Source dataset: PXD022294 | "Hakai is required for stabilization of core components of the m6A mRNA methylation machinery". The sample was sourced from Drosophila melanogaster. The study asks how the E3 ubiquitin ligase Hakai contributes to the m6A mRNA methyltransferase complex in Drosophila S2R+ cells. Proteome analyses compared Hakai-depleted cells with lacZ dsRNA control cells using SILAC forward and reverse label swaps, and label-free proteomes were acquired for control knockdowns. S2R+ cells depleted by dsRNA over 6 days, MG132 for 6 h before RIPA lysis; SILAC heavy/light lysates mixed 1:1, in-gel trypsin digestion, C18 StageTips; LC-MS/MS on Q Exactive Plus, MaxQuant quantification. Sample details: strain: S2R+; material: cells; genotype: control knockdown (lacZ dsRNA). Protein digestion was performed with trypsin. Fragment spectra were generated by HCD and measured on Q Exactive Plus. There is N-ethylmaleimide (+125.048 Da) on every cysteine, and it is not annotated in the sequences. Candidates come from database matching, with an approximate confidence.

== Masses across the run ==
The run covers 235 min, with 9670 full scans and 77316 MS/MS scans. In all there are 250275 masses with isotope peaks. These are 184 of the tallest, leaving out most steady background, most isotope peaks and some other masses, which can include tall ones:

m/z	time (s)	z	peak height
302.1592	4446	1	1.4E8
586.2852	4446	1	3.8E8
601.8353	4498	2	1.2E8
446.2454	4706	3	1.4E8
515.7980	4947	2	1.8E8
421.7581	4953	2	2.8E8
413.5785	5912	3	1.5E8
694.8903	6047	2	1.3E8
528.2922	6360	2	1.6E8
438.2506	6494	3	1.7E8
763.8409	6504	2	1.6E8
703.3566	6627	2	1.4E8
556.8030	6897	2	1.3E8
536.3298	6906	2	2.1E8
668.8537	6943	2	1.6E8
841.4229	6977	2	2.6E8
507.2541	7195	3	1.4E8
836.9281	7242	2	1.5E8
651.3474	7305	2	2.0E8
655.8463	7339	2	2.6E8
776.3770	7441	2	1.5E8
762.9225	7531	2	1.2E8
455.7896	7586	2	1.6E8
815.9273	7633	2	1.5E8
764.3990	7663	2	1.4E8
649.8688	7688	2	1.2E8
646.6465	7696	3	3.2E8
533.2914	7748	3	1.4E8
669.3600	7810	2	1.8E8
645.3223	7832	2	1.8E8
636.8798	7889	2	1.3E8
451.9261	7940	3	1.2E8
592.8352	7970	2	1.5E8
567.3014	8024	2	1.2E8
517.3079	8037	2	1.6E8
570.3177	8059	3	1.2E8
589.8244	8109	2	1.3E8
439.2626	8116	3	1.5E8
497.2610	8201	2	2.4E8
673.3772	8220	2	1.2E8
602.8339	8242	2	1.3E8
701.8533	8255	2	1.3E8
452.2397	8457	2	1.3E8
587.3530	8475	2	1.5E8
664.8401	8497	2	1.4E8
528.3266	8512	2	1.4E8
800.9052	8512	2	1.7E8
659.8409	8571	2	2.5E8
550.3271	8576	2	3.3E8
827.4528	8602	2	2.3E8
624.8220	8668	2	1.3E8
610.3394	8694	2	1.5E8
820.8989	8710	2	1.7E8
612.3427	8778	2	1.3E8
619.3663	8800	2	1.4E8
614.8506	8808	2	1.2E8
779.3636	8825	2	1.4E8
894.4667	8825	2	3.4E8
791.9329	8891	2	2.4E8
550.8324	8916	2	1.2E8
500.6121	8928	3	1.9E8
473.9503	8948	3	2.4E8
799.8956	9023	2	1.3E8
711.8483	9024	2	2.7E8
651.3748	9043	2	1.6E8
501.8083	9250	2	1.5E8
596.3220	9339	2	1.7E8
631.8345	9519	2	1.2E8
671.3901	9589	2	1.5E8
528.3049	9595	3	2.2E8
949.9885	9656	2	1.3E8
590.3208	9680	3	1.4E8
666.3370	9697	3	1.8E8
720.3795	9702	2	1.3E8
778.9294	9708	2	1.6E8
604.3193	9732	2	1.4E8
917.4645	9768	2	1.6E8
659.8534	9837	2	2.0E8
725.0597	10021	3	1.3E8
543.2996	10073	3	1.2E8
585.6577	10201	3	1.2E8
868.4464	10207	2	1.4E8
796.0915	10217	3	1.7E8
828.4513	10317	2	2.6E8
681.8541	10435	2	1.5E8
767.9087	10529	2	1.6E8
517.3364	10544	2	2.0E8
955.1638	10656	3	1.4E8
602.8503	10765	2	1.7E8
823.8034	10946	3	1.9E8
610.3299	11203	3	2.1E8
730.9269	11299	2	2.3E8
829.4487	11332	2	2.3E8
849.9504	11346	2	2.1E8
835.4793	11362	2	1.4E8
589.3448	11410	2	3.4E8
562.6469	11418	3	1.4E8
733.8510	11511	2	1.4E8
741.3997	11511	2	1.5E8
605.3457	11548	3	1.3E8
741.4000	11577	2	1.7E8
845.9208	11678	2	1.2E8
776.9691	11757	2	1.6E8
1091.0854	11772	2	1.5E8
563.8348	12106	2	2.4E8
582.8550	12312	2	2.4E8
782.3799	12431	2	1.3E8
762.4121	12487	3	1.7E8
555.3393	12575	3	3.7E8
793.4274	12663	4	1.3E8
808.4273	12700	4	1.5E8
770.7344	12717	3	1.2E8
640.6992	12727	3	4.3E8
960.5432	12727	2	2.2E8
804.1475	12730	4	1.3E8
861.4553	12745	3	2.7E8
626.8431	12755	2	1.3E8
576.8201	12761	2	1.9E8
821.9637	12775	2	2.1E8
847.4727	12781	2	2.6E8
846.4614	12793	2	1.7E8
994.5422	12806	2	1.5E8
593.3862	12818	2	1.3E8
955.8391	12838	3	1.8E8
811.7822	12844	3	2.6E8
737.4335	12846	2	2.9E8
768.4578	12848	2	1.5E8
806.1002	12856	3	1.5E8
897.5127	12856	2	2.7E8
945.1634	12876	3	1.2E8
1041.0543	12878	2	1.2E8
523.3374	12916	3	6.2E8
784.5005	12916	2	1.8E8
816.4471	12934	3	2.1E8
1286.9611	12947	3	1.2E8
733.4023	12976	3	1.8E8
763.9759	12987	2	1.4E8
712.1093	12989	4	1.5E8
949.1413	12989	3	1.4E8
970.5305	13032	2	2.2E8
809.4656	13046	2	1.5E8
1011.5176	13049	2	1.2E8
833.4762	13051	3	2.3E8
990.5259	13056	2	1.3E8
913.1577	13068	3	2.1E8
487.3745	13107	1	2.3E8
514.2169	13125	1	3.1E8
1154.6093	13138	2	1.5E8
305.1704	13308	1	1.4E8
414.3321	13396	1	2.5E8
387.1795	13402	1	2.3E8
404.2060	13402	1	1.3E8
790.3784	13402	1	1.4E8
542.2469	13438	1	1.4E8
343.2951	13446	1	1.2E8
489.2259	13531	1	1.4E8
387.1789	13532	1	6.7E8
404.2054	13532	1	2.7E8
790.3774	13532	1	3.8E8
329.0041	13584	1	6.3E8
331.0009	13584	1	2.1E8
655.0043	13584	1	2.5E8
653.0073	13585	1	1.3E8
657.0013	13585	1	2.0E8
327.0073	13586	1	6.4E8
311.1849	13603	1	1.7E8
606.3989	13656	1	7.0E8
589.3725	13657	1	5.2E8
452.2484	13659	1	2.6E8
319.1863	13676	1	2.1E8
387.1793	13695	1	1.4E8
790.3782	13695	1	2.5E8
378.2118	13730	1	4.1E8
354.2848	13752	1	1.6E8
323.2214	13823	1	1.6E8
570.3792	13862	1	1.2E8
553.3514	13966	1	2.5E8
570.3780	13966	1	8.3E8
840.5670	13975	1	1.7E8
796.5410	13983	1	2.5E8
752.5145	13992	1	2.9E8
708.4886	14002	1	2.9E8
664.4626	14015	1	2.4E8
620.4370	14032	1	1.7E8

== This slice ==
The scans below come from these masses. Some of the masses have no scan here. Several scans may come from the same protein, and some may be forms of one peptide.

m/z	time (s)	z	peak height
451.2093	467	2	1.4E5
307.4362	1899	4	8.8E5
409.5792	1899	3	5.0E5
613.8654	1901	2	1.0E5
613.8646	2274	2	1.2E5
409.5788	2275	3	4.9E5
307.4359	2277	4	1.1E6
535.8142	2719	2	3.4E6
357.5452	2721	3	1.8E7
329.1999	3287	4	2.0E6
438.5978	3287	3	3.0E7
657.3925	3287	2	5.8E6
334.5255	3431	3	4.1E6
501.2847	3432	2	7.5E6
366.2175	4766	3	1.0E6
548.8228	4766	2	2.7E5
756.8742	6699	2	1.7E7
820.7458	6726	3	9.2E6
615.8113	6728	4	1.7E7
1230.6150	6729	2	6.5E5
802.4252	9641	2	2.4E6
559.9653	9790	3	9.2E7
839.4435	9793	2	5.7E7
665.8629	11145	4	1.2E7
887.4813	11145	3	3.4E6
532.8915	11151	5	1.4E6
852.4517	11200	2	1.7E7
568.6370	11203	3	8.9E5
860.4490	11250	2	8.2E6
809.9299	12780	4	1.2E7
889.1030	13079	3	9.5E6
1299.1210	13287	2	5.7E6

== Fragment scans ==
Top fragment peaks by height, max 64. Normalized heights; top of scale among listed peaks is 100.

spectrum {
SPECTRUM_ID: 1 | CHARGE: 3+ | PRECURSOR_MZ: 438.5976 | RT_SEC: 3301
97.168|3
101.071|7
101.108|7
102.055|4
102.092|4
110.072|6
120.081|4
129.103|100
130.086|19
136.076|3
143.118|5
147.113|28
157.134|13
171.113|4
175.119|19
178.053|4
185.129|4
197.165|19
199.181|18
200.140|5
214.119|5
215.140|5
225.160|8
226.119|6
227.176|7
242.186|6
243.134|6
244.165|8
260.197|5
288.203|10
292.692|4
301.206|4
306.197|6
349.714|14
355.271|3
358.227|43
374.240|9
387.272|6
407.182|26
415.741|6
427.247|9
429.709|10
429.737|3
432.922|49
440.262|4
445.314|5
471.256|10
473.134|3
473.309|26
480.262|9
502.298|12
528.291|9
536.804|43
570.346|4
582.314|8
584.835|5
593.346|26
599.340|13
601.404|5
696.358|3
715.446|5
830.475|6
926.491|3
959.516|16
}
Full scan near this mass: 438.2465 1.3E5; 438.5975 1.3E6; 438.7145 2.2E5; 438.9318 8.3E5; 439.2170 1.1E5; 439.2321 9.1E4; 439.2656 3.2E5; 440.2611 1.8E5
Likeliest peptide: KIIEDNKVNIK, probability 99%
Peaks accounted for:
129.103  y1-18
432.922  precursor-17(3+)
536.804  y9(2+)
358.227  y6(2+)
147.113  y1
473.309  y4
593.346  y10(2+)
130.086  y1-17
199.181  int. II-28
959.516  y8
349.714  y6-17(2+)
599.340  b5
471.256  y8-18(2+)
374.240  y3
480.262  y8(2+)
528.291  y9-17(2+)
225.160  b2-17
582.314  b5-17
101.108  a1
227.176  int. II
242.186  b2
830.475  y7
243.134  int. IE
415.741  y7(2+)
584.835  y10-17(2+)
260.197  y2
715.446  y6
601.404  y5
215.140  int. IE-28
214.119  int. VN
301.206  y5(2+)
102.055  imm. E
292.692  y5-17(2+)
355.271  b3
696.358  b6-17

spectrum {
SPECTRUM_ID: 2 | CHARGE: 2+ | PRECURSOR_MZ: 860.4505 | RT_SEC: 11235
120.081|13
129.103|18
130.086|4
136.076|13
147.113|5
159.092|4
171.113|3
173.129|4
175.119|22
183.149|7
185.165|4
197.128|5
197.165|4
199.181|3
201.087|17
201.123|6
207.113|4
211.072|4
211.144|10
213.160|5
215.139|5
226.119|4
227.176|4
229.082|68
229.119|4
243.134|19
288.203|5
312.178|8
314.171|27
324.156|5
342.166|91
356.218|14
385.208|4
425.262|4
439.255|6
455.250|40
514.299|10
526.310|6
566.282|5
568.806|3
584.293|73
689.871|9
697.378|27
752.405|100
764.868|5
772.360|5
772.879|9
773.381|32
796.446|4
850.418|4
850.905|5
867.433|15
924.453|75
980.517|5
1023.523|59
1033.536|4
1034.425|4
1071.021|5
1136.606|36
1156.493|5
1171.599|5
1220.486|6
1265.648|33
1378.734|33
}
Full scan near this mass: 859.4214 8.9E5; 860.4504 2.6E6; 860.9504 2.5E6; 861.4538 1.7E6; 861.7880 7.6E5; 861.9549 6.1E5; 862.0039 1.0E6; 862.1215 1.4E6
Likeliest peptide: (ac)-DAILEIVGDPETLHR, probability 80%
Peaks accounted for:
752.405  y6
342.166  b3
924.453  y8
584.293  b5
229.082  b2
1023.523  y9
455.250  b4
1136.606  y10
1378.734  y12
1265.648  y11
697.378  b6
314.171  a3
175.119  y1
243.134  int. LE
201.087  a2
867.433  y7
356.218  int. ILE
689.871  y12(2+)
312.178  y2
526.310  y4
197.128  int. TL-18
324.156  b3-18
215.139  int. TL
213.160  int. IV
566.282  b5-18
227.176  int. IL
385.208  int. IVGD
425.262  y3
796.446  b7
185.165  int. IV-28
211.072  b2-18
568.806  y10(2+)
199.181  int. IL-28

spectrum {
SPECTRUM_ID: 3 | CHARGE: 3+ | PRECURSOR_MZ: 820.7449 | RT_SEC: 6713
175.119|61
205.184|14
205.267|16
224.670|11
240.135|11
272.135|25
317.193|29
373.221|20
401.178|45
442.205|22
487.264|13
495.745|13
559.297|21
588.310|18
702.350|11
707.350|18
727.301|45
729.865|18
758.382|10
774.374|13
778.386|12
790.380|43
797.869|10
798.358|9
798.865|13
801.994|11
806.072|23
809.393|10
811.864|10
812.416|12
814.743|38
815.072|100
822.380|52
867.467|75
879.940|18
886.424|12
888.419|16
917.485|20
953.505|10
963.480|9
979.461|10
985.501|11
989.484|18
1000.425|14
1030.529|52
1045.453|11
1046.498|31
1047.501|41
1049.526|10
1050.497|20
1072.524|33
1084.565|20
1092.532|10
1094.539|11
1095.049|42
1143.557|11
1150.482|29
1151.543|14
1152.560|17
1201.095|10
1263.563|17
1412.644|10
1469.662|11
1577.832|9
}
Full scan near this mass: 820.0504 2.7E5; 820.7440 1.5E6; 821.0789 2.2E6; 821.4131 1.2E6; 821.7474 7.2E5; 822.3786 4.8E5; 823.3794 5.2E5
Likeliest peptide: RDEPNDRIISITGYQANAEAAR, probability 90%
Peaks accounted for:
815.072  precursor-17(3+)
867.467  y16(2+)
175.119  y1
1030.529  y19(2+)
401.178  b3
727.301  b6
1095.049  y20(2+)
814.743  precursor-18(3+)
1072.524  b19(2+)
317.193  y3
272.135  b2
442.205  b7(2+)
1050.497  y10
879.940  b15(2+)
1152.560  y21(2+)
1151.543  y11
1143.557  b21(2+)
702.350  y7
979.461  b8-17
963.480  b17-18(2+)
1577.832  y15

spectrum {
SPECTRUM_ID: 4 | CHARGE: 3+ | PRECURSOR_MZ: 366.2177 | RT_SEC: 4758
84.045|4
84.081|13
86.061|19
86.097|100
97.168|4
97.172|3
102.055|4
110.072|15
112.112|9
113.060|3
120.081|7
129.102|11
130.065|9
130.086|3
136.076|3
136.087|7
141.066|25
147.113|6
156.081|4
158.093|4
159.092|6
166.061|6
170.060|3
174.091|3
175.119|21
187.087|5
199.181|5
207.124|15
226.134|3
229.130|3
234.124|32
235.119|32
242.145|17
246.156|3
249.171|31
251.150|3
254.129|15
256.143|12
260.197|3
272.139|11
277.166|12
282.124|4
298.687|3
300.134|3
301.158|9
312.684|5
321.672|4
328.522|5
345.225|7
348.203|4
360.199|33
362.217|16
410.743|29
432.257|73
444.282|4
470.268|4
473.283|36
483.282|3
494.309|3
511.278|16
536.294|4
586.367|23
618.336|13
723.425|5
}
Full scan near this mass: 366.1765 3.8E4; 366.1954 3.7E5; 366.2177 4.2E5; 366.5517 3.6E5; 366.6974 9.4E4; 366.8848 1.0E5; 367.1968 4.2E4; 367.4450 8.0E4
Likeliest peptide: (+26)-IHPHLIGQR, probability 85%
Peaks accounted for:
86.097  imm. L/I
473.283  y4
360.199  y3
235.119  int. HP
249.171  a2
410.743  y7(2+)
586.367  y5
175.119  y1
362.217  y6(2+)
511.278  b4
110.072  imm. H
207.124  int. HP-28
277.166  b2
256.143  b4(2+)
112.112  a1
723.425  y6
312.684  b5(2+)
348.203  int. PHL
158.093  y1-17
84.045  imm. Q-17
251.150  int. HL
483.282  a4

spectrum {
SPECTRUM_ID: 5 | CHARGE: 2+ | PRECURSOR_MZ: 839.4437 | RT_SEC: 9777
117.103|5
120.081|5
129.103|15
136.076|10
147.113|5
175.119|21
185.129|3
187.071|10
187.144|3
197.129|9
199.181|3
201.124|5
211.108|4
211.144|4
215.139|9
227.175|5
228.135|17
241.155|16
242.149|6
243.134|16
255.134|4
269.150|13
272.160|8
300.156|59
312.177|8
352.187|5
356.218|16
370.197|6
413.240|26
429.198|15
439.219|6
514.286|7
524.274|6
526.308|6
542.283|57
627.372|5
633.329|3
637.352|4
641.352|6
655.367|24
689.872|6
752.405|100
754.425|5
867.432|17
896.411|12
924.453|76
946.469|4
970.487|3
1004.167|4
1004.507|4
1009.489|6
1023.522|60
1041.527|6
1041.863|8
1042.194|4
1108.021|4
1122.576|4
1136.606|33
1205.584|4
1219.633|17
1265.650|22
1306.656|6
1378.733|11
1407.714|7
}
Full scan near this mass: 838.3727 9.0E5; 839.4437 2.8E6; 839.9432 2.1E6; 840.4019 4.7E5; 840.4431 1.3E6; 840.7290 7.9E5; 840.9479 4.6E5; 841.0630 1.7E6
Likeliest peptide: DAILEIVGDPETLHR, probability 99%
Peaks accounted for:
752.405  y6
924.453  y8
300.156  b3
542.283  b5
1136.606  y10
413.240  b4
655.367  b6
1265.650  y11
175.119  y1
867.432  y7
243.134  int. LE
356.218  int. ILE
1378.733  y12
187.071  b2
197.129  int. TL-18
215.139  int. TL
312.177  y2
272.160  a3
514.286  a5
526.308  y4
524.274  b5-18
689.872  y12(2+)
227.175  int. IL
627.372  a6
637.352  b6-18
187.144  int. TL-28
185.129  int. AI
199.181  int. IL-28
633.329  y11(2+)

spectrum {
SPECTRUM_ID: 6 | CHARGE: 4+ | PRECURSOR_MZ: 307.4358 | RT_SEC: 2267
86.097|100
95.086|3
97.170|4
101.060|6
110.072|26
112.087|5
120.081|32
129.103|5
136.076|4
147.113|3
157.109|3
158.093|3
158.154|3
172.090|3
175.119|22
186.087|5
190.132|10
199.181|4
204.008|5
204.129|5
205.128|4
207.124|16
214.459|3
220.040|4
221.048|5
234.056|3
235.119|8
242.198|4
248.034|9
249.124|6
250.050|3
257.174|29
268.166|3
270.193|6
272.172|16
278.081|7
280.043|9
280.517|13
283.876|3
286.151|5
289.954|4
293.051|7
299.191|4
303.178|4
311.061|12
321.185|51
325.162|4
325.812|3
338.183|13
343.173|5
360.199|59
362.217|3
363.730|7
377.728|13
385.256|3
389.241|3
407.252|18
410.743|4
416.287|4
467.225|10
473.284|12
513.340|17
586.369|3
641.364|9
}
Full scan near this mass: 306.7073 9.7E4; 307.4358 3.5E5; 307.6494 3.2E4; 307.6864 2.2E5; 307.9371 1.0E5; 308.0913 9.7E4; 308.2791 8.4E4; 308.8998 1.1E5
Relative to scan 4, the neutral mass is about 130.08 Da heavier. Recurring here: that scan's y1, y3, y4, y5, y6(2+) and y7(2+). Moved by the same mass, divided by the ion's charge: scan 4's b2 to 407.252 (b3 here), b4 to 641.364 (b5 here), b4(2+) to 321.185 (b5(2+) here), b5(2+) to 377.728 (b6(2+) here).
Likeliest peptide: RIHPHLIGQR, probability 99%
Peaks accounted for:
86.097  imm. L/I
360.199  y3
321.185  b5(2+)
110.072  imm. H
175.119  y1
407.252  b3
207.124  int. HP-28
377.728  b6(2+)
473.284  y4
641.364  b5
235.119  int. HP
270.193  b2
186.087  int. GQ
112.087  imm. R-17
204.129  b3(2+)
343.173  y3-17
286.151  y2-17
410.743  y7(2+)
303.178  y2
242.198  a2
586.369  y5
362.217  y6(2+)
214.459  b5(3+)
158.093  y1-17
389.241  b3-18
172.090  y3-17(2+)
157.109  y1-18

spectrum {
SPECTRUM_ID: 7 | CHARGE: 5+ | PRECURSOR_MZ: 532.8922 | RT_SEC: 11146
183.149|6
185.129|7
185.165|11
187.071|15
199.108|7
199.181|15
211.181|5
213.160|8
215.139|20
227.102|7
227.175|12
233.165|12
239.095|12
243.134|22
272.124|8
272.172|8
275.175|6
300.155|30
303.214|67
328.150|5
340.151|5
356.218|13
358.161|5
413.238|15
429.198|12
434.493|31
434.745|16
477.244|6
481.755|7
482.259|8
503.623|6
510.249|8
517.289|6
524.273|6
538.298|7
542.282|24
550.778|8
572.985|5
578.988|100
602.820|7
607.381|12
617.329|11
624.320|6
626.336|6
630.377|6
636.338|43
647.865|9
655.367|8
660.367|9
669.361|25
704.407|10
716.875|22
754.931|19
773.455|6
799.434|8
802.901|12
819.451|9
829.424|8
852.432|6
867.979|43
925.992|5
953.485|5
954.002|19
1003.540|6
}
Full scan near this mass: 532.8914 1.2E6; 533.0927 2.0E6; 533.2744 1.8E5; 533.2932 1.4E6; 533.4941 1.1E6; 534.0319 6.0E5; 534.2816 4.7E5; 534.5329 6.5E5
Relative to scan 5, the neutral mass is about 982.55 Da heavier. Recurring here: that scan's b2, b3, b4, b5 and b6.
Likeliest peptide: DAILEIVGDPETLHREVIEIDKR, probability 99%
Peaks accounted for:
578.988  y14(3+)
303.214  y2
867.979  y14(2+)
636.338  y16(3+)
300.155  b3
669.361  y17(3+)
542.282  b5
243.134  int. LE
215.139  int. TL
954.002  y16(2+)
754.931  y12(2+)
199.181  int. IL-28
187.071  b2
413.238  b4
356.218  int. ILE
227.175  int. IL
185.165  int. IV-28
617.329  y15(3+)
704.407  y11(2+)
647.865  y10(2+)
819.451  y13(2+)
660.367  y5
655.367  b6
213.160  int. IV
272.124  int. VGD
227.102  int. PE
199.108  int. PE-28
185.129  int. AI
524.273  b5-18
1003.540  y17(2+)
503.623  y12(3+)
773.455  y6
328.150  int. PET
358.161  int. EID
340.151  int. EID-18

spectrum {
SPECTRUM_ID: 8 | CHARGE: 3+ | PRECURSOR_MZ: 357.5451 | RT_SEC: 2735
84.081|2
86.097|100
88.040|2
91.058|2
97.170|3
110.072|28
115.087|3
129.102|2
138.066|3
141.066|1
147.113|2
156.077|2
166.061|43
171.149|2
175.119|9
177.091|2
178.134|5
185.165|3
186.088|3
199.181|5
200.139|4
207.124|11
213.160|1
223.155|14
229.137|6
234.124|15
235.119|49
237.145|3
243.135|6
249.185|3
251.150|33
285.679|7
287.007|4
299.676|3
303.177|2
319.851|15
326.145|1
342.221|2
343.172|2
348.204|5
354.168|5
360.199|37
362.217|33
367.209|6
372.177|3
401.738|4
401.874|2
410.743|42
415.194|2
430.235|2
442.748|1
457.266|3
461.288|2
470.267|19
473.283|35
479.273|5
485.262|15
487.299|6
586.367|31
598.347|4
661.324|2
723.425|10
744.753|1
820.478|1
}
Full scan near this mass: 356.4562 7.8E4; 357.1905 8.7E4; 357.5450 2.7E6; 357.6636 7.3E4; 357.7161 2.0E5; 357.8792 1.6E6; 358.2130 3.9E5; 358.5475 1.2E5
Relative to scan 4, this peptide measures about 26.02 Da lighter. Shared peaks include scan 4's y1, y3, y4, y5, y6, y6(2+) and y7(2+). Moved by the same mass, divided by the ion's charge: that scan's b2 to 251.150, b4 to 485.262, b4(2+) to 243.135, b5(2+) to 299.676.
Likeliest peptide: IHPHLIGQR, probability 99%
Peaks accounted for:
86.097  imm. L/I
235.119  int. HP
410.743  y7(2+)
360.199  y3
473.283  y4
362.217  y6(2+)
251.150  b2
586.367  y5
110.072  imm. H
319.851  y8(3+)
485.262  b4
223.155  a2
207.124  int. HP-28
723.425  y6
175.119  y1
243.135  b4(2+)
348.204  b3
479.273  y8(2+)
598.347  b5
299.676  b5(2+)
372.177  int. HPH
186.088  int. GQ
457.266  a4
237.145  y4(2+)
303.177  y2
461.288  int. PHLI
343.172  y3-17
820.478  y7

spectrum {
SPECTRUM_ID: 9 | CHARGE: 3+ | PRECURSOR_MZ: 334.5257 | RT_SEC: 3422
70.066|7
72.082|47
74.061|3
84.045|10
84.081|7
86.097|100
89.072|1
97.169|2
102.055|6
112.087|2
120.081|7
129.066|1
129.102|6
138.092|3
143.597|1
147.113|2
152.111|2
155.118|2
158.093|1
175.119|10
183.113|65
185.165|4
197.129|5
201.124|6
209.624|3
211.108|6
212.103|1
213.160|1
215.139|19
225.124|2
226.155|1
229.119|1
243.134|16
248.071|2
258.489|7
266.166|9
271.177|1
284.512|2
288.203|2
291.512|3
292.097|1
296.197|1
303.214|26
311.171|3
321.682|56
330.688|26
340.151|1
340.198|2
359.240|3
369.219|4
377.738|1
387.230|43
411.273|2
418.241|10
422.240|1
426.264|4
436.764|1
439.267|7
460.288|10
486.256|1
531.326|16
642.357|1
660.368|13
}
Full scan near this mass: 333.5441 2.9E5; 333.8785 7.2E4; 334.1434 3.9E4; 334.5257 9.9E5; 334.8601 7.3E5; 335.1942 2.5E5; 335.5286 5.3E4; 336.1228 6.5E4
Likeliest peptide: EVIEIDKR, probability 99%
Peaks accounted for:
86.097  imm. L/I
321.682  y5-18(2+)
72.082  imm. V
387.230  y6(2+)
303.214  y2
330.688  y5(2+)
215.139  int. IE-28
243.134  int. IE
531.326  y4
660.368  y5
84.045  imm. E-18
175.119  y1
418.241  y3
266.166  y4(2+)
258.489  y6(3+)
84.081  imm. K-17
201.124  a2
102.055  a1
211.108  b2-18
185.165  int. VI-28
209.624  y3(2+)
291.512  y7(3+)
225.124  int. IE-18
112.087  imm. R-17
152.111  y2(2+)
642.357  y5-18
436.764  y7(2+)
229.119  b2
213.160  int. VI
158.093  y1-17
486.256  int. EIDK
143.597  y2-17(2+)
Likely also present: KPNVVTALR (3+), giving b2 226.155, y2 288.203, b3 340.198, y3 359.240, b4 439.267, y4 460.288

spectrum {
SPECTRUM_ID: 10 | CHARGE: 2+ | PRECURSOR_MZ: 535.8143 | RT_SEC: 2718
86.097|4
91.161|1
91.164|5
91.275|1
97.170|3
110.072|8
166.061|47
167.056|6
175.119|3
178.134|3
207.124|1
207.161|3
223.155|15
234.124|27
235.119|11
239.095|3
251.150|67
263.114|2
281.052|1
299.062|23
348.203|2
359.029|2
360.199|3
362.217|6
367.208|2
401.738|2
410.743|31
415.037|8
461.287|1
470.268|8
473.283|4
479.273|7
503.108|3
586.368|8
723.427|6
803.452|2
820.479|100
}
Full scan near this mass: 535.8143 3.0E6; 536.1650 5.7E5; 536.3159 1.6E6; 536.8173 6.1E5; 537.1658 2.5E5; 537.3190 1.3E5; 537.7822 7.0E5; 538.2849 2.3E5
Same neutral mass as scan 8, in a different charge state and at about the same time. The peaks in common include scan 8's y3, y4, y5, y6, y6(2+), y7, y7(2+) and y8(2+).
Likeliest peptide: IHPHLIGQR, probability 99%
Peaks accounted for:
820.479  y7
251.150  b2
410.743  y7(2+)
223.155  a2
235.119  int. HP
110.072  imm. H
586.368  y5
479.273  y8(2+)
362.217  y6(2+)
723.427  y6
473.283  y4
86.097  imm. L/I
175.119  y1
360.199  y3
803.452  y7-17
348.203  b3
461.287  int. PHLI
207.124  int. HP-28

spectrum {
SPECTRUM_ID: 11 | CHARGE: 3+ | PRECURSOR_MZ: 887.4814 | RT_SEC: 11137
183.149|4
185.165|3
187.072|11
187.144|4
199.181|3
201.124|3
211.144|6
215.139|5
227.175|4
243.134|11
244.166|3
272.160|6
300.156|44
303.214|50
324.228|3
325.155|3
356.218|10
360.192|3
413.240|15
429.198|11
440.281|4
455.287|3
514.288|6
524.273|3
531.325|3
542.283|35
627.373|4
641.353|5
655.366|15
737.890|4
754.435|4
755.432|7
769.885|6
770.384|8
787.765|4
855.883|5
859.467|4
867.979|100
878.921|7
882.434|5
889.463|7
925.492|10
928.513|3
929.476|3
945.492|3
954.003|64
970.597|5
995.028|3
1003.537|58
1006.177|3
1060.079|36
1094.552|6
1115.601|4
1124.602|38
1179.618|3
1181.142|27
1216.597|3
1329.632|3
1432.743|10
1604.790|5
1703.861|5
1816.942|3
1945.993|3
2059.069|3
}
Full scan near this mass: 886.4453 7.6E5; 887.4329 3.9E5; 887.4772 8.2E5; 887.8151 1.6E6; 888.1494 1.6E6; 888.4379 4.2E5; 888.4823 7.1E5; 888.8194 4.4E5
Same neutral mass as scan 7, in a different charge state and at about the same time. The peaks in common include scan 7's b3, b4, b5, b6, y2, y14(2+), y16(2+) and y17(2+).
Likeliest peptide: DAILEIVGDPETLHREVIEIDKR, probability 90%
Peaks accounted for:
867.979  y14(2+)
954.003  y16(2+)
1003.537  y17(2+)
303.214  y2
300.156  b3
1124.602  y19(2+)
1060.079  y18(2+)
542.283  b5
1181.142  y20(2+)
413.240  b4
655.366  b6
243.134  int. LE
187.072  b2
925.492  y15(2+)
356.218  int. ILE
514.288  a5
272.160  a3
215.139  int. TL
227.175  int. IL
754.435  b7
1115.601  y19-18(2+)
787.765  y20(3+)
859.467  y14-17(2+)
627.373  a6
187.144  int. TL-28
1179.618  b21(2+)
524.273  b5-18
199.181  int. IL-28
945.492  y16-17(2+)
455.287  int. LEIV
995.028  y17-17(2+)
531.325  y4

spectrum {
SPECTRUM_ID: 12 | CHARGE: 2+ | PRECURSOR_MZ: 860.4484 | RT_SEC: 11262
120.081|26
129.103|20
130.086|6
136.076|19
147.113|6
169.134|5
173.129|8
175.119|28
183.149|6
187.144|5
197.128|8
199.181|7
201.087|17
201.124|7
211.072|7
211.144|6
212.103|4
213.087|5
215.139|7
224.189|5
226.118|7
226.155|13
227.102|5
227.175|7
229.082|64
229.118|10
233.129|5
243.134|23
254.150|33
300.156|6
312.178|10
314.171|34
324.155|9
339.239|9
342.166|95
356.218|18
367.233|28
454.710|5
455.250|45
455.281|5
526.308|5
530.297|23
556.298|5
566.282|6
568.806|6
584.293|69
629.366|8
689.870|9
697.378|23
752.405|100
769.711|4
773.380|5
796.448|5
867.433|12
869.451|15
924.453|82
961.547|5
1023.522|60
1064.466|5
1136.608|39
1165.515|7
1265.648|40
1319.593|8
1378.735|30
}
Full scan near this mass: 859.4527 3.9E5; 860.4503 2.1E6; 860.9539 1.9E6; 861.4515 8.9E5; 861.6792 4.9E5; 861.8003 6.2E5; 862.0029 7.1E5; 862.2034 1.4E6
Against scan 5, the neutral mass is about 42.01 Da heavier. Shared peaks include scan 5's y4, y6, y7, y8, y10, y11, y12 and y12(2+). Moved by the same mass: scan 5's b2 to 229.082, b3 to 342.166, b4 to 455.250, b5 to 584.293, b6 to 697.378.
Likeliest peptide: (ac)-DAILEIVGDPETLHR, probability 75%
Peaks accounted for:
752.405  y6
342.166  b3
924.453  y8
584.293  b5
229.082  b2
1023.522  y9
455.250  b4
1265.648  y11
1136.608  y10
314.171  a3
1378.735  y12
175.119  y1
243.134  int. LE
697.378  b6
356.218  int. ILE
201.087  a2
867.433  y7
312.178  y2
689.870  y12(2+)
324.155  b3-18
197.128  int. TL-18
215.139  int. TL
227.175  int. IL
199.181  int. IL-28
211.072  b2-18
568.806  y10(2+)
566.282  b5-18
796.448  b7
526.308  y4
556.298  a5
187.144  int. TL-28
227.102  int. PE
213.087  int. DP

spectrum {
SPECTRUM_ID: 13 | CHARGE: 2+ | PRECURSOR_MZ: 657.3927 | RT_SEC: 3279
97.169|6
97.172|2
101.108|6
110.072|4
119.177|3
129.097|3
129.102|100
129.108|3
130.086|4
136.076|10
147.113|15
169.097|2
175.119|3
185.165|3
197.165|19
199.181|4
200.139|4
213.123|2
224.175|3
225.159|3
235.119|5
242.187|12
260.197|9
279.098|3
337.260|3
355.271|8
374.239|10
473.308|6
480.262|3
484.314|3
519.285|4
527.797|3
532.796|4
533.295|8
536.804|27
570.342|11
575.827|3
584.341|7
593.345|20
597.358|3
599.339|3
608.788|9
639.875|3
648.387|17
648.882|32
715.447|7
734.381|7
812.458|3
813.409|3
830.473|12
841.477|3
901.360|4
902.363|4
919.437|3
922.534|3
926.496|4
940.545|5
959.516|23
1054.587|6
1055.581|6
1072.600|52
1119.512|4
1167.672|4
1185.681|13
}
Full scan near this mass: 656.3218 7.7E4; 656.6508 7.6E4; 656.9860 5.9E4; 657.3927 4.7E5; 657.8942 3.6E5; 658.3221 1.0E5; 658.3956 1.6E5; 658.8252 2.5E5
Same neutral mass as scan 1, in a different charge state and at about the same time. The peaks in common include scan 1's y3, y4, y6, y7, y8, y8(2+), y9(2+) and y10(2+).
Likeliest peptide: KIIEDNKVNIK, probability 99%
Peaks accounted for:
129.102  y1-18
1072.600  y9
648.882  precursor-17(2+)
536.804  y9(2+)
959.516  y8
593.345  y10(2+)
648.387  precursor-18(2+)
147.113  y1
1185.681  y10
830.473  y7
242.187  b2
374.239  y3
260.197  y2
355.271  b3
584.341  b10(2+)
715.447  y6
473.308  y4
101.108  a1
1055.581  y9-17
1054.587  b9
940.545  b8
1167.672  b10
130.086  y1-17
519.285  b9-17(2+)
337.260  b3-18
575.827  b10-17(2+)
841.477  b7
812.458  y7-18
224.175  b2-18
225.159  b2-17
480.262  y8(2+)
599.339  b5
922.534  b8-18
484.314  b4
527.797  b9(2+)

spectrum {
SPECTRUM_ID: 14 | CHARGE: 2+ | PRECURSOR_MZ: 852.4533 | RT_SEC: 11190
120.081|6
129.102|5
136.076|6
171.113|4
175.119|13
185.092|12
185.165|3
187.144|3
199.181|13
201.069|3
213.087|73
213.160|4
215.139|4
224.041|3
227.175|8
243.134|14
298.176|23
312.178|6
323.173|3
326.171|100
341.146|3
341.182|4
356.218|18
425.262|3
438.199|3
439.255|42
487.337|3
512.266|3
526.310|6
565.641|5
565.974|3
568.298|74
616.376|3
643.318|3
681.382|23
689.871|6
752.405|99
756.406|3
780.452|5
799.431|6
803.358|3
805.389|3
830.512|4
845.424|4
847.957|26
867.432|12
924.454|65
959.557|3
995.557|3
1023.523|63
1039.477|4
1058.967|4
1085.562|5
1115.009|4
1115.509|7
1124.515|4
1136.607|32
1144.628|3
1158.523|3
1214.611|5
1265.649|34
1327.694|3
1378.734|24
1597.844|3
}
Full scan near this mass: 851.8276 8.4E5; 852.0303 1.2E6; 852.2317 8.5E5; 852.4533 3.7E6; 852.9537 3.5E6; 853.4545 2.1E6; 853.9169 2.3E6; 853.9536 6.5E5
Relative to scan 5, this peptide measures about 26.02 Da heavier. Shared peaks include scan 5's y4, y6, y7, y8, y10, y11, y12 and y12(2+). Moved by the same mass: scan 5's b2 to 213.087, b3 to 326.171, b4 to 439.255, b5 to 568.298, b6 to 681.382.
Likeliest peptide: (+26)-DAILEIVGDPETLHR, probability 90%
Peaks accounted for:
326.171  b3
752.405  y6
568.298  b5
213.087  b2
924.454  y8
1023.523  y9
439.255  b4
1265.649  y11
1136.607  y10
1378.734  y12
298.176  a3
681.382  b6
356.218  int. ILE
243.134  int. LE
199.181  int. IL-28
175.119  y1
867.432  y7
185.092  a2
227.175  int. IL
312.178  y2
689.871  y12(2+)
526.310  y4
780.452  b7
215.139  int. TL
213.160  int. IV
425.262  y3
512.266  y9(2+)
187.144  int. TL-28
185.165  int. IV-28

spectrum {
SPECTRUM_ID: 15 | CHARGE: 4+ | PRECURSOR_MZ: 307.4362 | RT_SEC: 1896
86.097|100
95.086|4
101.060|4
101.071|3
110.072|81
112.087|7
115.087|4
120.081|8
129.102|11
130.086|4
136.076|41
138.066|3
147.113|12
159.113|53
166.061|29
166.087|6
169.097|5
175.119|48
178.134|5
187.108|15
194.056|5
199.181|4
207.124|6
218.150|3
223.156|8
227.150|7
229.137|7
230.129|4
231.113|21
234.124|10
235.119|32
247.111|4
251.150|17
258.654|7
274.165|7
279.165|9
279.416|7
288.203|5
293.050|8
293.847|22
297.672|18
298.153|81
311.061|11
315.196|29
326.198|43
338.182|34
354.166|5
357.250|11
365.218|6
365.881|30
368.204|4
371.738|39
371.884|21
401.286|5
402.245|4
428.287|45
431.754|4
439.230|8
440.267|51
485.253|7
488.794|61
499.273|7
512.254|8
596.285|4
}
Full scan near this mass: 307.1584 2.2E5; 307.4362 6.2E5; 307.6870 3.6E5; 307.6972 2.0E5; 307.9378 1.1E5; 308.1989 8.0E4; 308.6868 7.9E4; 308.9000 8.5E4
Against scan 10, the neutral mass is about 156.10 Da heavier. The peaks in common include scan 10's b2 and y1. Shifted by that mass, divided by the ion's charge: that scan's y6(2+) to 440.267 (y7(2+) here), y7(2+) to 488.794 (y8(2+) here).
Likeliest peptide: IHPHLIGQRR, probability 99%
Peaks accounted for:
86.097  imm. L/I
110.072  imm. H
488.794  y8(2+)
440.267  y7(2+)
175.119  y1
326.198  y8(3+)
371.738  y6(2+)
235.119  int. HP
315.196  y5(2+)
293.847  y7(3+)
371.884  y9(3+)
251.150  b2
279.165  y9(4+)
223.156  a2
499.273  y4-17
258.654  y4(2+)
279.416  y9(4+) 13C
112.087  imm. R-17
207.124  int. HP-28
431.754  y7-17(2+)
101.071  imm. Q

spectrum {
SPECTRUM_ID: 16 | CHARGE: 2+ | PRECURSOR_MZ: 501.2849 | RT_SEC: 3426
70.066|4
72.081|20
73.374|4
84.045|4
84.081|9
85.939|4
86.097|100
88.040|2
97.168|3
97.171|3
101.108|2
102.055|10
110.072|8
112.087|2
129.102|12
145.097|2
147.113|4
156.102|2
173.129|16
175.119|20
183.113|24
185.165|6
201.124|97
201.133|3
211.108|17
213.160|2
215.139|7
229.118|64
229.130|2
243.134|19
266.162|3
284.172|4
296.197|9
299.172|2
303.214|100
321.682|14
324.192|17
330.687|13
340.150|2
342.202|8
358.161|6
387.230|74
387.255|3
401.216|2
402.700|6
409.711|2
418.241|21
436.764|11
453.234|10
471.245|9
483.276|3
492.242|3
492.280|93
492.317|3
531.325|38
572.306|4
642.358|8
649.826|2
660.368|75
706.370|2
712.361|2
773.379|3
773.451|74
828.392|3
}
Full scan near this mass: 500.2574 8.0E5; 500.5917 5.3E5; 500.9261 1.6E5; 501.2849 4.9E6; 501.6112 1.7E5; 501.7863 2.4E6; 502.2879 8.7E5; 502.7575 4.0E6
Same neutral mass as scan 9, at another charge and at about the same time. The peaks in common include that scan's y1, y2, y3, y4, y5, y5(2+), y6(2+) and y7(2+).
Likeliest peptide: EVIEIDKR, probability 99%
Peaks accounted for:
303.214  y2
86.097  imm. L/I
201.124  a2
492.280  precursor-18(2+)
660.368  y5
387.230  y6(2+)
773.451  y6
229.118  b2
531.325  y4
418.241  y3
72.081  imm. V
175.119  y1
243.134  int. IE
211.108  b2-18
324.192  b3-18
321.682  y5-18(2+)
330.687  y5(2+)
436.764  y7(2+)
102.055  a1
453.234  b4-18
471.245  b4
84.081  imm. K-17
642.358  y5-18
342.202  b3
215.139  int. IE-28
358.161  int. EID
185.165  int. VI-28
84.045  imm. E-18
88.040  imm. D
213.160  int. VI
112.087  imm. R-17
340.150  int. EID-18
401.216  y3-17
101.108  imm. K

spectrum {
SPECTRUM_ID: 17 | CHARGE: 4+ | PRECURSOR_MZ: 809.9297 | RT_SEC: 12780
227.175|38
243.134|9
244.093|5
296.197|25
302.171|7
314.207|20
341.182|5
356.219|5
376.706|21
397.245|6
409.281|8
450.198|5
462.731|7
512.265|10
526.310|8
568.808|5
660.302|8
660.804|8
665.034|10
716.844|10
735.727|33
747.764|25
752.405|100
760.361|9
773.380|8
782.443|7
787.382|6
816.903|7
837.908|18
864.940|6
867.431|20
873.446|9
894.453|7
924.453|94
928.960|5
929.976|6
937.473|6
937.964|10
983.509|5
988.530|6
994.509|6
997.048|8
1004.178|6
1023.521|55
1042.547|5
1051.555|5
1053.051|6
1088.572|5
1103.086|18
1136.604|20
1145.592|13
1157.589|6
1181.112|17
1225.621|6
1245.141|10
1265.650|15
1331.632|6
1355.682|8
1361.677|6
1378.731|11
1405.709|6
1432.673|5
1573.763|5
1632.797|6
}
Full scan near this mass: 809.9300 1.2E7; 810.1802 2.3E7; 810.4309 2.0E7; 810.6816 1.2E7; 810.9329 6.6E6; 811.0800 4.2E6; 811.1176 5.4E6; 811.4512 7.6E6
Relative to scan 5, this peptide measures about 1558.82 Da heavier. Recurring here: scan 5's y4, y6, y7, y8, y10, y11 and y12.
Likeliest peptide: IISITGYQANAEAARDAILEIVGDPETLHR, probability 99%
Peaks accounted for:
752.405  y6
924.453  y8
1023.521  y9
227.175  b2
296.197  b3-18
376.706  y6(2+)
1136.604  y10
314.207  b3
867.431  y7
1181.112  y22(2+)
1265.650  y11
1145.592  y21(2+)
1378.731  y12
512.265  y9(2+)
1245.141  y23(2+)
873.446  b17(2+)
243.134  int. LE
526.310  y4
409.281  b4-18
302.171  int. SIT
462.731  y8(2+)
1405.709  y26(2+)
1053.051  y19(2+)
1004.178  y28(3+)
937.473  y26(3+)
864.940  b17-17(2+)
988.530  y18(2+)
356.219  int. ILE
450.198  int. TGYQ
568.808  y10(2+)
1088.572  y20(2+)

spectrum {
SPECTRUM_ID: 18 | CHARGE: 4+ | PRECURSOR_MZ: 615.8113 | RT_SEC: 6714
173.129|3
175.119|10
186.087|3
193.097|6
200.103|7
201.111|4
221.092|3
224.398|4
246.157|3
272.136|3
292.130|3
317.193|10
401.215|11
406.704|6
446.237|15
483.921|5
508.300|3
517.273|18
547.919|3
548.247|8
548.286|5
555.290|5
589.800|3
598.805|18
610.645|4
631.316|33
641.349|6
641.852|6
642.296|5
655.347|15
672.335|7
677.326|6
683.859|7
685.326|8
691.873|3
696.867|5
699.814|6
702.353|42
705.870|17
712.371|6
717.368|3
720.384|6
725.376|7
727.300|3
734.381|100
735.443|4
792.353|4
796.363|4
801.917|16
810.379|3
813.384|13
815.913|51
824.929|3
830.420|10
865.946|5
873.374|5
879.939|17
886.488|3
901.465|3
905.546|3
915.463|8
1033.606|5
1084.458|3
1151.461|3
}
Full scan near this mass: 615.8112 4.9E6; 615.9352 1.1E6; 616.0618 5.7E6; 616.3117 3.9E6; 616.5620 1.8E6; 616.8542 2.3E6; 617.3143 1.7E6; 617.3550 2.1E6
Same neutral mass as scan 3, in a different charge state and at about the same time. Recurring here: scan 3's b2, b6, b15(2+), y1, y3 and y7.
Likeliest peptide: RDEPNDRIISITGYQANAEAAR, probability 99%
Peaks accounted for:
734.381  b13(2+)
815.913  b14(2+)
702.353  y7
631.316  y6
517.273  y5
598.805  b10(2+)
705.870  b12(2+)
879.939  b15(2+)
446.237  y4
655.347  b11(2+)
813.384  y8-17
317.193  y3
175.119  y1
830.420  y8
685.326  y7-17
915.463  b16(2+)
725.376  b13-18(2+)
200.103  int. QA
672.335  b18(3+)
193.097  int. GY-28
406.704  y8-18(2+)
555.290  b9(2+)
696.867  b12-18(2+)
610.645  b16(3+)
221.092  int. GY
246.157  y2
186.087  int. AN
292.130  int. YQ
727.300  b6
272.136  b2
589.800  b10-18(2+)

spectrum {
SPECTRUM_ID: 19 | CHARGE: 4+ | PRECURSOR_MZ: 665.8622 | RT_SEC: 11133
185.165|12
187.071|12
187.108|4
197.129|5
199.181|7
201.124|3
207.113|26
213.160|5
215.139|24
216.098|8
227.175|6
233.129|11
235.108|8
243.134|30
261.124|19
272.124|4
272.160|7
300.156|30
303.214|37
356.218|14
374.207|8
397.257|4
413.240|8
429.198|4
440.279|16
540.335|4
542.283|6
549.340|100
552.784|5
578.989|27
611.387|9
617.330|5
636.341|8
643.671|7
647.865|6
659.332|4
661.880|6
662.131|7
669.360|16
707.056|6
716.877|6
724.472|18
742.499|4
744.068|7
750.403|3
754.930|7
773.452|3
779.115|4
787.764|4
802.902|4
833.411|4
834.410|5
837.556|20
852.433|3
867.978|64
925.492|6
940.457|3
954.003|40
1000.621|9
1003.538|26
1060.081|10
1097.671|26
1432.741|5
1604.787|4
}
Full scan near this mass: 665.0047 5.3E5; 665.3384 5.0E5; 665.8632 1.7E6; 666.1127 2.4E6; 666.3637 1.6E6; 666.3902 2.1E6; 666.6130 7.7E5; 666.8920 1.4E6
The same neutral mass as scan 11, at another charge and at about the same time. The peaks in common include scan 11's b5, y2, y14(2+), y15(2+), y16(2+), y17(2+), y18(2+) and y20(3+).
Likeliest peptide: DAILEIVGDPETLHREVIEIDKR, probability 99%
Peaks accounted for:
867.978  y14(2+)
954.003  y16(2+)
303.214  y2
243.134  int. LE
300.156  b3
578.989  y14(3+)
1003.538  y17(2+)
215.139  int. TL
669.360  y17(3+)
356.218  int. ILE
187.071  b2
185.165  int. IV-28
1060.081  y18(2+)
413.240  b4
636.341  y16(3+)
754.930  y12(2+)
272.160  a3
199.181  int. IL-28
542.283  b5
925.492  y15(2+)
707.056  y18(3+)
647.865  y10(2+)
227.175  int. IL
213.160  int. IV
197.129  int. TL-18
617.330  y15(3+)
272.124  int. VGD
787.764  y20(3+)
773.452  y6
Likely also present: SFPYILTLHLK (2+), giving b2 235.108, y3 397.257, y5 611.387, y6 724.472, y7 837.556, y8 1000.621, y9 1097.671

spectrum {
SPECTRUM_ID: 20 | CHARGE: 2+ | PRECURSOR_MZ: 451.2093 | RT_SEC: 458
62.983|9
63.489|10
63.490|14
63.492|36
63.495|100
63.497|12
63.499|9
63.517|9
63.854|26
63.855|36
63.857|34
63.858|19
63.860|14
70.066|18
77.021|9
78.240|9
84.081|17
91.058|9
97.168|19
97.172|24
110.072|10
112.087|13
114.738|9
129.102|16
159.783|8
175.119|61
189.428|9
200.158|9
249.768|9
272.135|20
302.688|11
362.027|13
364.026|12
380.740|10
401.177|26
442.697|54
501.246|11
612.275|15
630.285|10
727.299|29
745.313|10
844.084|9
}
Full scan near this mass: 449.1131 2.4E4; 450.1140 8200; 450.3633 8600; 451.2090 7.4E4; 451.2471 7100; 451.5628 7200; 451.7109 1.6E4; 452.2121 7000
Relative to scan 3, this peptide measures about 1558.81 Da lighter. Recurring here: that scan's b2, b3, b6 and y1.
Likeliest peptide: RDEPNDR, probability 99%
Peaks accounted for:
175.119  y1
442.697  precursor-17(2+)
727.299  b6
401.177  b3
272.135  b2
70.066  imm. P
612.275  b5
112.087  imm. R-17
501.246  y4
630.285  y5
745.313  y6

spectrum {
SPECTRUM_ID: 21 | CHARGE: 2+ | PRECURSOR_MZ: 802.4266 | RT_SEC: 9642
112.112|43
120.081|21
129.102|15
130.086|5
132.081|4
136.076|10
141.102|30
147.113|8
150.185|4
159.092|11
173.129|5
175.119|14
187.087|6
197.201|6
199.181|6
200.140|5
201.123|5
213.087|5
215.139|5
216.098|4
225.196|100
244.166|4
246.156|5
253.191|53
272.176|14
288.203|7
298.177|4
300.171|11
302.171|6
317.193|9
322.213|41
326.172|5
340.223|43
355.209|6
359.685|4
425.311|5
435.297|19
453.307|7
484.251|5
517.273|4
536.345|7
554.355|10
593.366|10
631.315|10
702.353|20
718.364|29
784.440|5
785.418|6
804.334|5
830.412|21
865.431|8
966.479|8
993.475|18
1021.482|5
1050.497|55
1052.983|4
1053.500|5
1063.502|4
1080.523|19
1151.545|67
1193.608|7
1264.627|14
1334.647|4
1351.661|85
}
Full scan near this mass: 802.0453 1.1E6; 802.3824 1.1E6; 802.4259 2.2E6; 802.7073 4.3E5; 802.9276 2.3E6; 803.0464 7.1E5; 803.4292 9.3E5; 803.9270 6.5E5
Compared with scan 3, the neutral mass is about 856.37 Da lighter. The peaks in common include that scan's y1, y3, y7, y10 and y11.
Likeliest peptide: (+26)-IISITGYQANAEAAR, probability 80%
Peaks accounted for:
225.196  a2
1351.661  y13
1151.545  y11
1050.497  y10
253.191  b2
112.112  a1
340.223  b3
322.213  b3-18
830.412  y8
702.353  y7
435.297  b4-18
993.475  y9
1264.627  y12
175.119  y1
136.076  imm. Y
554.355  b5
593.366  b6-18
631.315  y6
317.193  y3
536.345  b5-18
453.307  b4
302.171  int. SIT
425.311  a4
201.123  int. IS
215.139  int. IT
173.129  int. IS-28
246.156  y2
517.273  y5

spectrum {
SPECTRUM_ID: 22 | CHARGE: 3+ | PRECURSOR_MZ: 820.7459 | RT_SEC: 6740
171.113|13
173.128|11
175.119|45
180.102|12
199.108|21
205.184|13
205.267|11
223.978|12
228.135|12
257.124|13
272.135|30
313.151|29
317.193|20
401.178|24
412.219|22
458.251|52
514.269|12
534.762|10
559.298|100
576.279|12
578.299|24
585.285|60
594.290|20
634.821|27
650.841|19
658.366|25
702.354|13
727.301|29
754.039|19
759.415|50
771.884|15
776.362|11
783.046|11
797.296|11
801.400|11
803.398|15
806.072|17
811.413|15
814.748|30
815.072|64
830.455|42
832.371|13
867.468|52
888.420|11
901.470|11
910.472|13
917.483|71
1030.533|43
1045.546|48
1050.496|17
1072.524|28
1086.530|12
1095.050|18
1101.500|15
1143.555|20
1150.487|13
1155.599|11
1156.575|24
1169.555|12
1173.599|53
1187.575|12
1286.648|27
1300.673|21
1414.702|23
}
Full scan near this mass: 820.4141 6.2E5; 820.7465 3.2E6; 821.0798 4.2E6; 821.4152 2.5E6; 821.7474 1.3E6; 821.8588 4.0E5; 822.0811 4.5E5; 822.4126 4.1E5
Same neutral mass as scan 18, in a different charge state and at about the same time. The peaks in common include scan 18's b2, b6, y1, y3 and y7.
Likeliest peptide: RDEPNDRIISITGYQANAEAAR, probability 90%
Peaks accounted for:
815.072  precursor-17(3+)
867.468  y16(2+)
175.119  y1
1030.533  y19(2+)
814.748  precursor-18(3+)
272.135  b2
727.301  b6
1072.524  b19(2+)
401.178  b3
317.193  y3
1143.555  b21(2+)
1095.050  y20(2+)
1050.496  y10
702.354  y7
257.124  int. ANA
1086.530  y20-17(2+)
576.279  y11(2+)

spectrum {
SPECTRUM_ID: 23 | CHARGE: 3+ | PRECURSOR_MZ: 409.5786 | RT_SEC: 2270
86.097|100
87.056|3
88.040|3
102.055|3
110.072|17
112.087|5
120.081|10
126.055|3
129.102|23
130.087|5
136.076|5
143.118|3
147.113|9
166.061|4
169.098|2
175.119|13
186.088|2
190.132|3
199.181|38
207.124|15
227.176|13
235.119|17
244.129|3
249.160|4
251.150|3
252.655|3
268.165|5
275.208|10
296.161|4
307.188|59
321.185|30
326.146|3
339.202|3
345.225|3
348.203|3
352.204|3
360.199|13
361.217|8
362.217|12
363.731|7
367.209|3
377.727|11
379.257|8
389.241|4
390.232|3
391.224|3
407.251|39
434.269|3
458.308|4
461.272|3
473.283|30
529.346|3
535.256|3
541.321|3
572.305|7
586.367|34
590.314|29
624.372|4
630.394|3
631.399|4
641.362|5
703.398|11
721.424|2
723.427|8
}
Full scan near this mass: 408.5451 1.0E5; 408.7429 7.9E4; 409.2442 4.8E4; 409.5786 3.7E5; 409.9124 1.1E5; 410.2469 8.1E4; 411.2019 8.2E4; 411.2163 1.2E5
Same neutral mass as scan 6, in a different charge state and at about the same time. Recurring here: scan 6's b5, b5(2+), b6(2+), y1, y3, y4, y5 and y6(2+).
Likeliest peptide: RIHPHLIGQR, probability 99%
Peaks accounted for:
86.097  imm. L/I
407.251  b3
199.181  int. LI-28
586.367  y5
473.283  y4
321.185  b5(2+)
110.072  imm. H
235.119  int. HP
207.124  int. HP-28
175.119  y1
360.199  y3
227.176  int. LI
362.217  y6(2+)
377.727  b6(2+)
379.257  a3
723.427  y6
112.087  imm. R-17
641.362  b5
389.241  b3-18
434.269  b7(2+)
251.150  int. IH
252.655  b4(2+)
348.203  int. IHP
Likely also present: ANTALVAR (2+), giving b2 186.088, y3 345.225, y4 458.308, y5 529.346, y6 630.394

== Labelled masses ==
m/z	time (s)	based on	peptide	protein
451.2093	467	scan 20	RDEPNDR	Dp1
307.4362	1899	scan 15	IHPHLIGQRR	Dp1
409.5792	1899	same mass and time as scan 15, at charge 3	IHPHLIGQRR	Dp1
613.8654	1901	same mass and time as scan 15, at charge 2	IHPHLIGQRR	Dp1
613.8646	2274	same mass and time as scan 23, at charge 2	RIHPHLIGQR	Dp1
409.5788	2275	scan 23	RIHPHLIGQR	Dp1
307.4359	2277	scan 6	RIHPHLIGQR	Dp1
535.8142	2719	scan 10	IHPHLIGQR	Dp1
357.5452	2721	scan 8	IHPHLIGQR	Dp1
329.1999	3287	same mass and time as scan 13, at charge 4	KIIEDNKVNIK	Dp1
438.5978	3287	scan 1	KIIEDNKVNIK	Dp1
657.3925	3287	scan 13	KIIEDNKVNIK	Dp1
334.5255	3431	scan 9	EVIEIDKR	Dp1
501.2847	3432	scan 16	EVIEIDKR	Dp1
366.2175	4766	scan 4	(+26)-IHPHLIGQR	Dp1
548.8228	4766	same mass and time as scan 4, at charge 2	(+26)-IHPHLIGQR	Dp1
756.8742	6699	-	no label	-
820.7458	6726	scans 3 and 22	RDEPNDRIISITGYQANAEAAR	Dp1
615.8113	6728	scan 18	RDEPNDRIISITGYQANAEAAR	Dp1
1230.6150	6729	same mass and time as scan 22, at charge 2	RDEPNDRIISITGYQANAEAAR	Dp1
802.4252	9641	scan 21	(+26)-IISITGYQANAEAAR (uncertain)	Dp1, if the peptide is right
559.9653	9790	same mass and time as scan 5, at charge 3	DAILEIVGDPETLHR	Dp1
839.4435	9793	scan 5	DAILEIVGDPETLHR	Dp1
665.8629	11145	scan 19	DAILEIVGDPETLHREVIEIDKR	Dp1
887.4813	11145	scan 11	DAILEIVGDPETLHREVIEIDKR	Dp1
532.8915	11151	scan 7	DAILEIVGDPETLHREVIEIDKR	Dp1
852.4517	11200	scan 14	(+26)-DAILEIVGDPETLHR	Dp1
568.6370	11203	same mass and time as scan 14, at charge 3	(+26)-DAILEIVGDPETLHR	Dp1
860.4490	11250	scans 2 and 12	(ac)-DAILEIVGDPETLHR (uncertain)	Dp1, if the peptide is right
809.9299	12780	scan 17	IISITGYQANAEAARDAILEIVGDPETLHR	Dp1
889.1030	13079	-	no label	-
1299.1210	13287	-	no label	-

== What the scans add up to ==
- Scans 1, 3, 4, 5, 6, 7, 8, 9, 10, 11, 13, 14, 15, 16, 17, 18, 19, 20, 22 and 23: 10 peptides of Dodeca-satellite-binding protein 1, isoform A (Dp1, Q7KN75). These scans cover residues 1112-1166 and 1171-1181 of its 1301 residues. Scans 2, 12 and 21 may belong here too.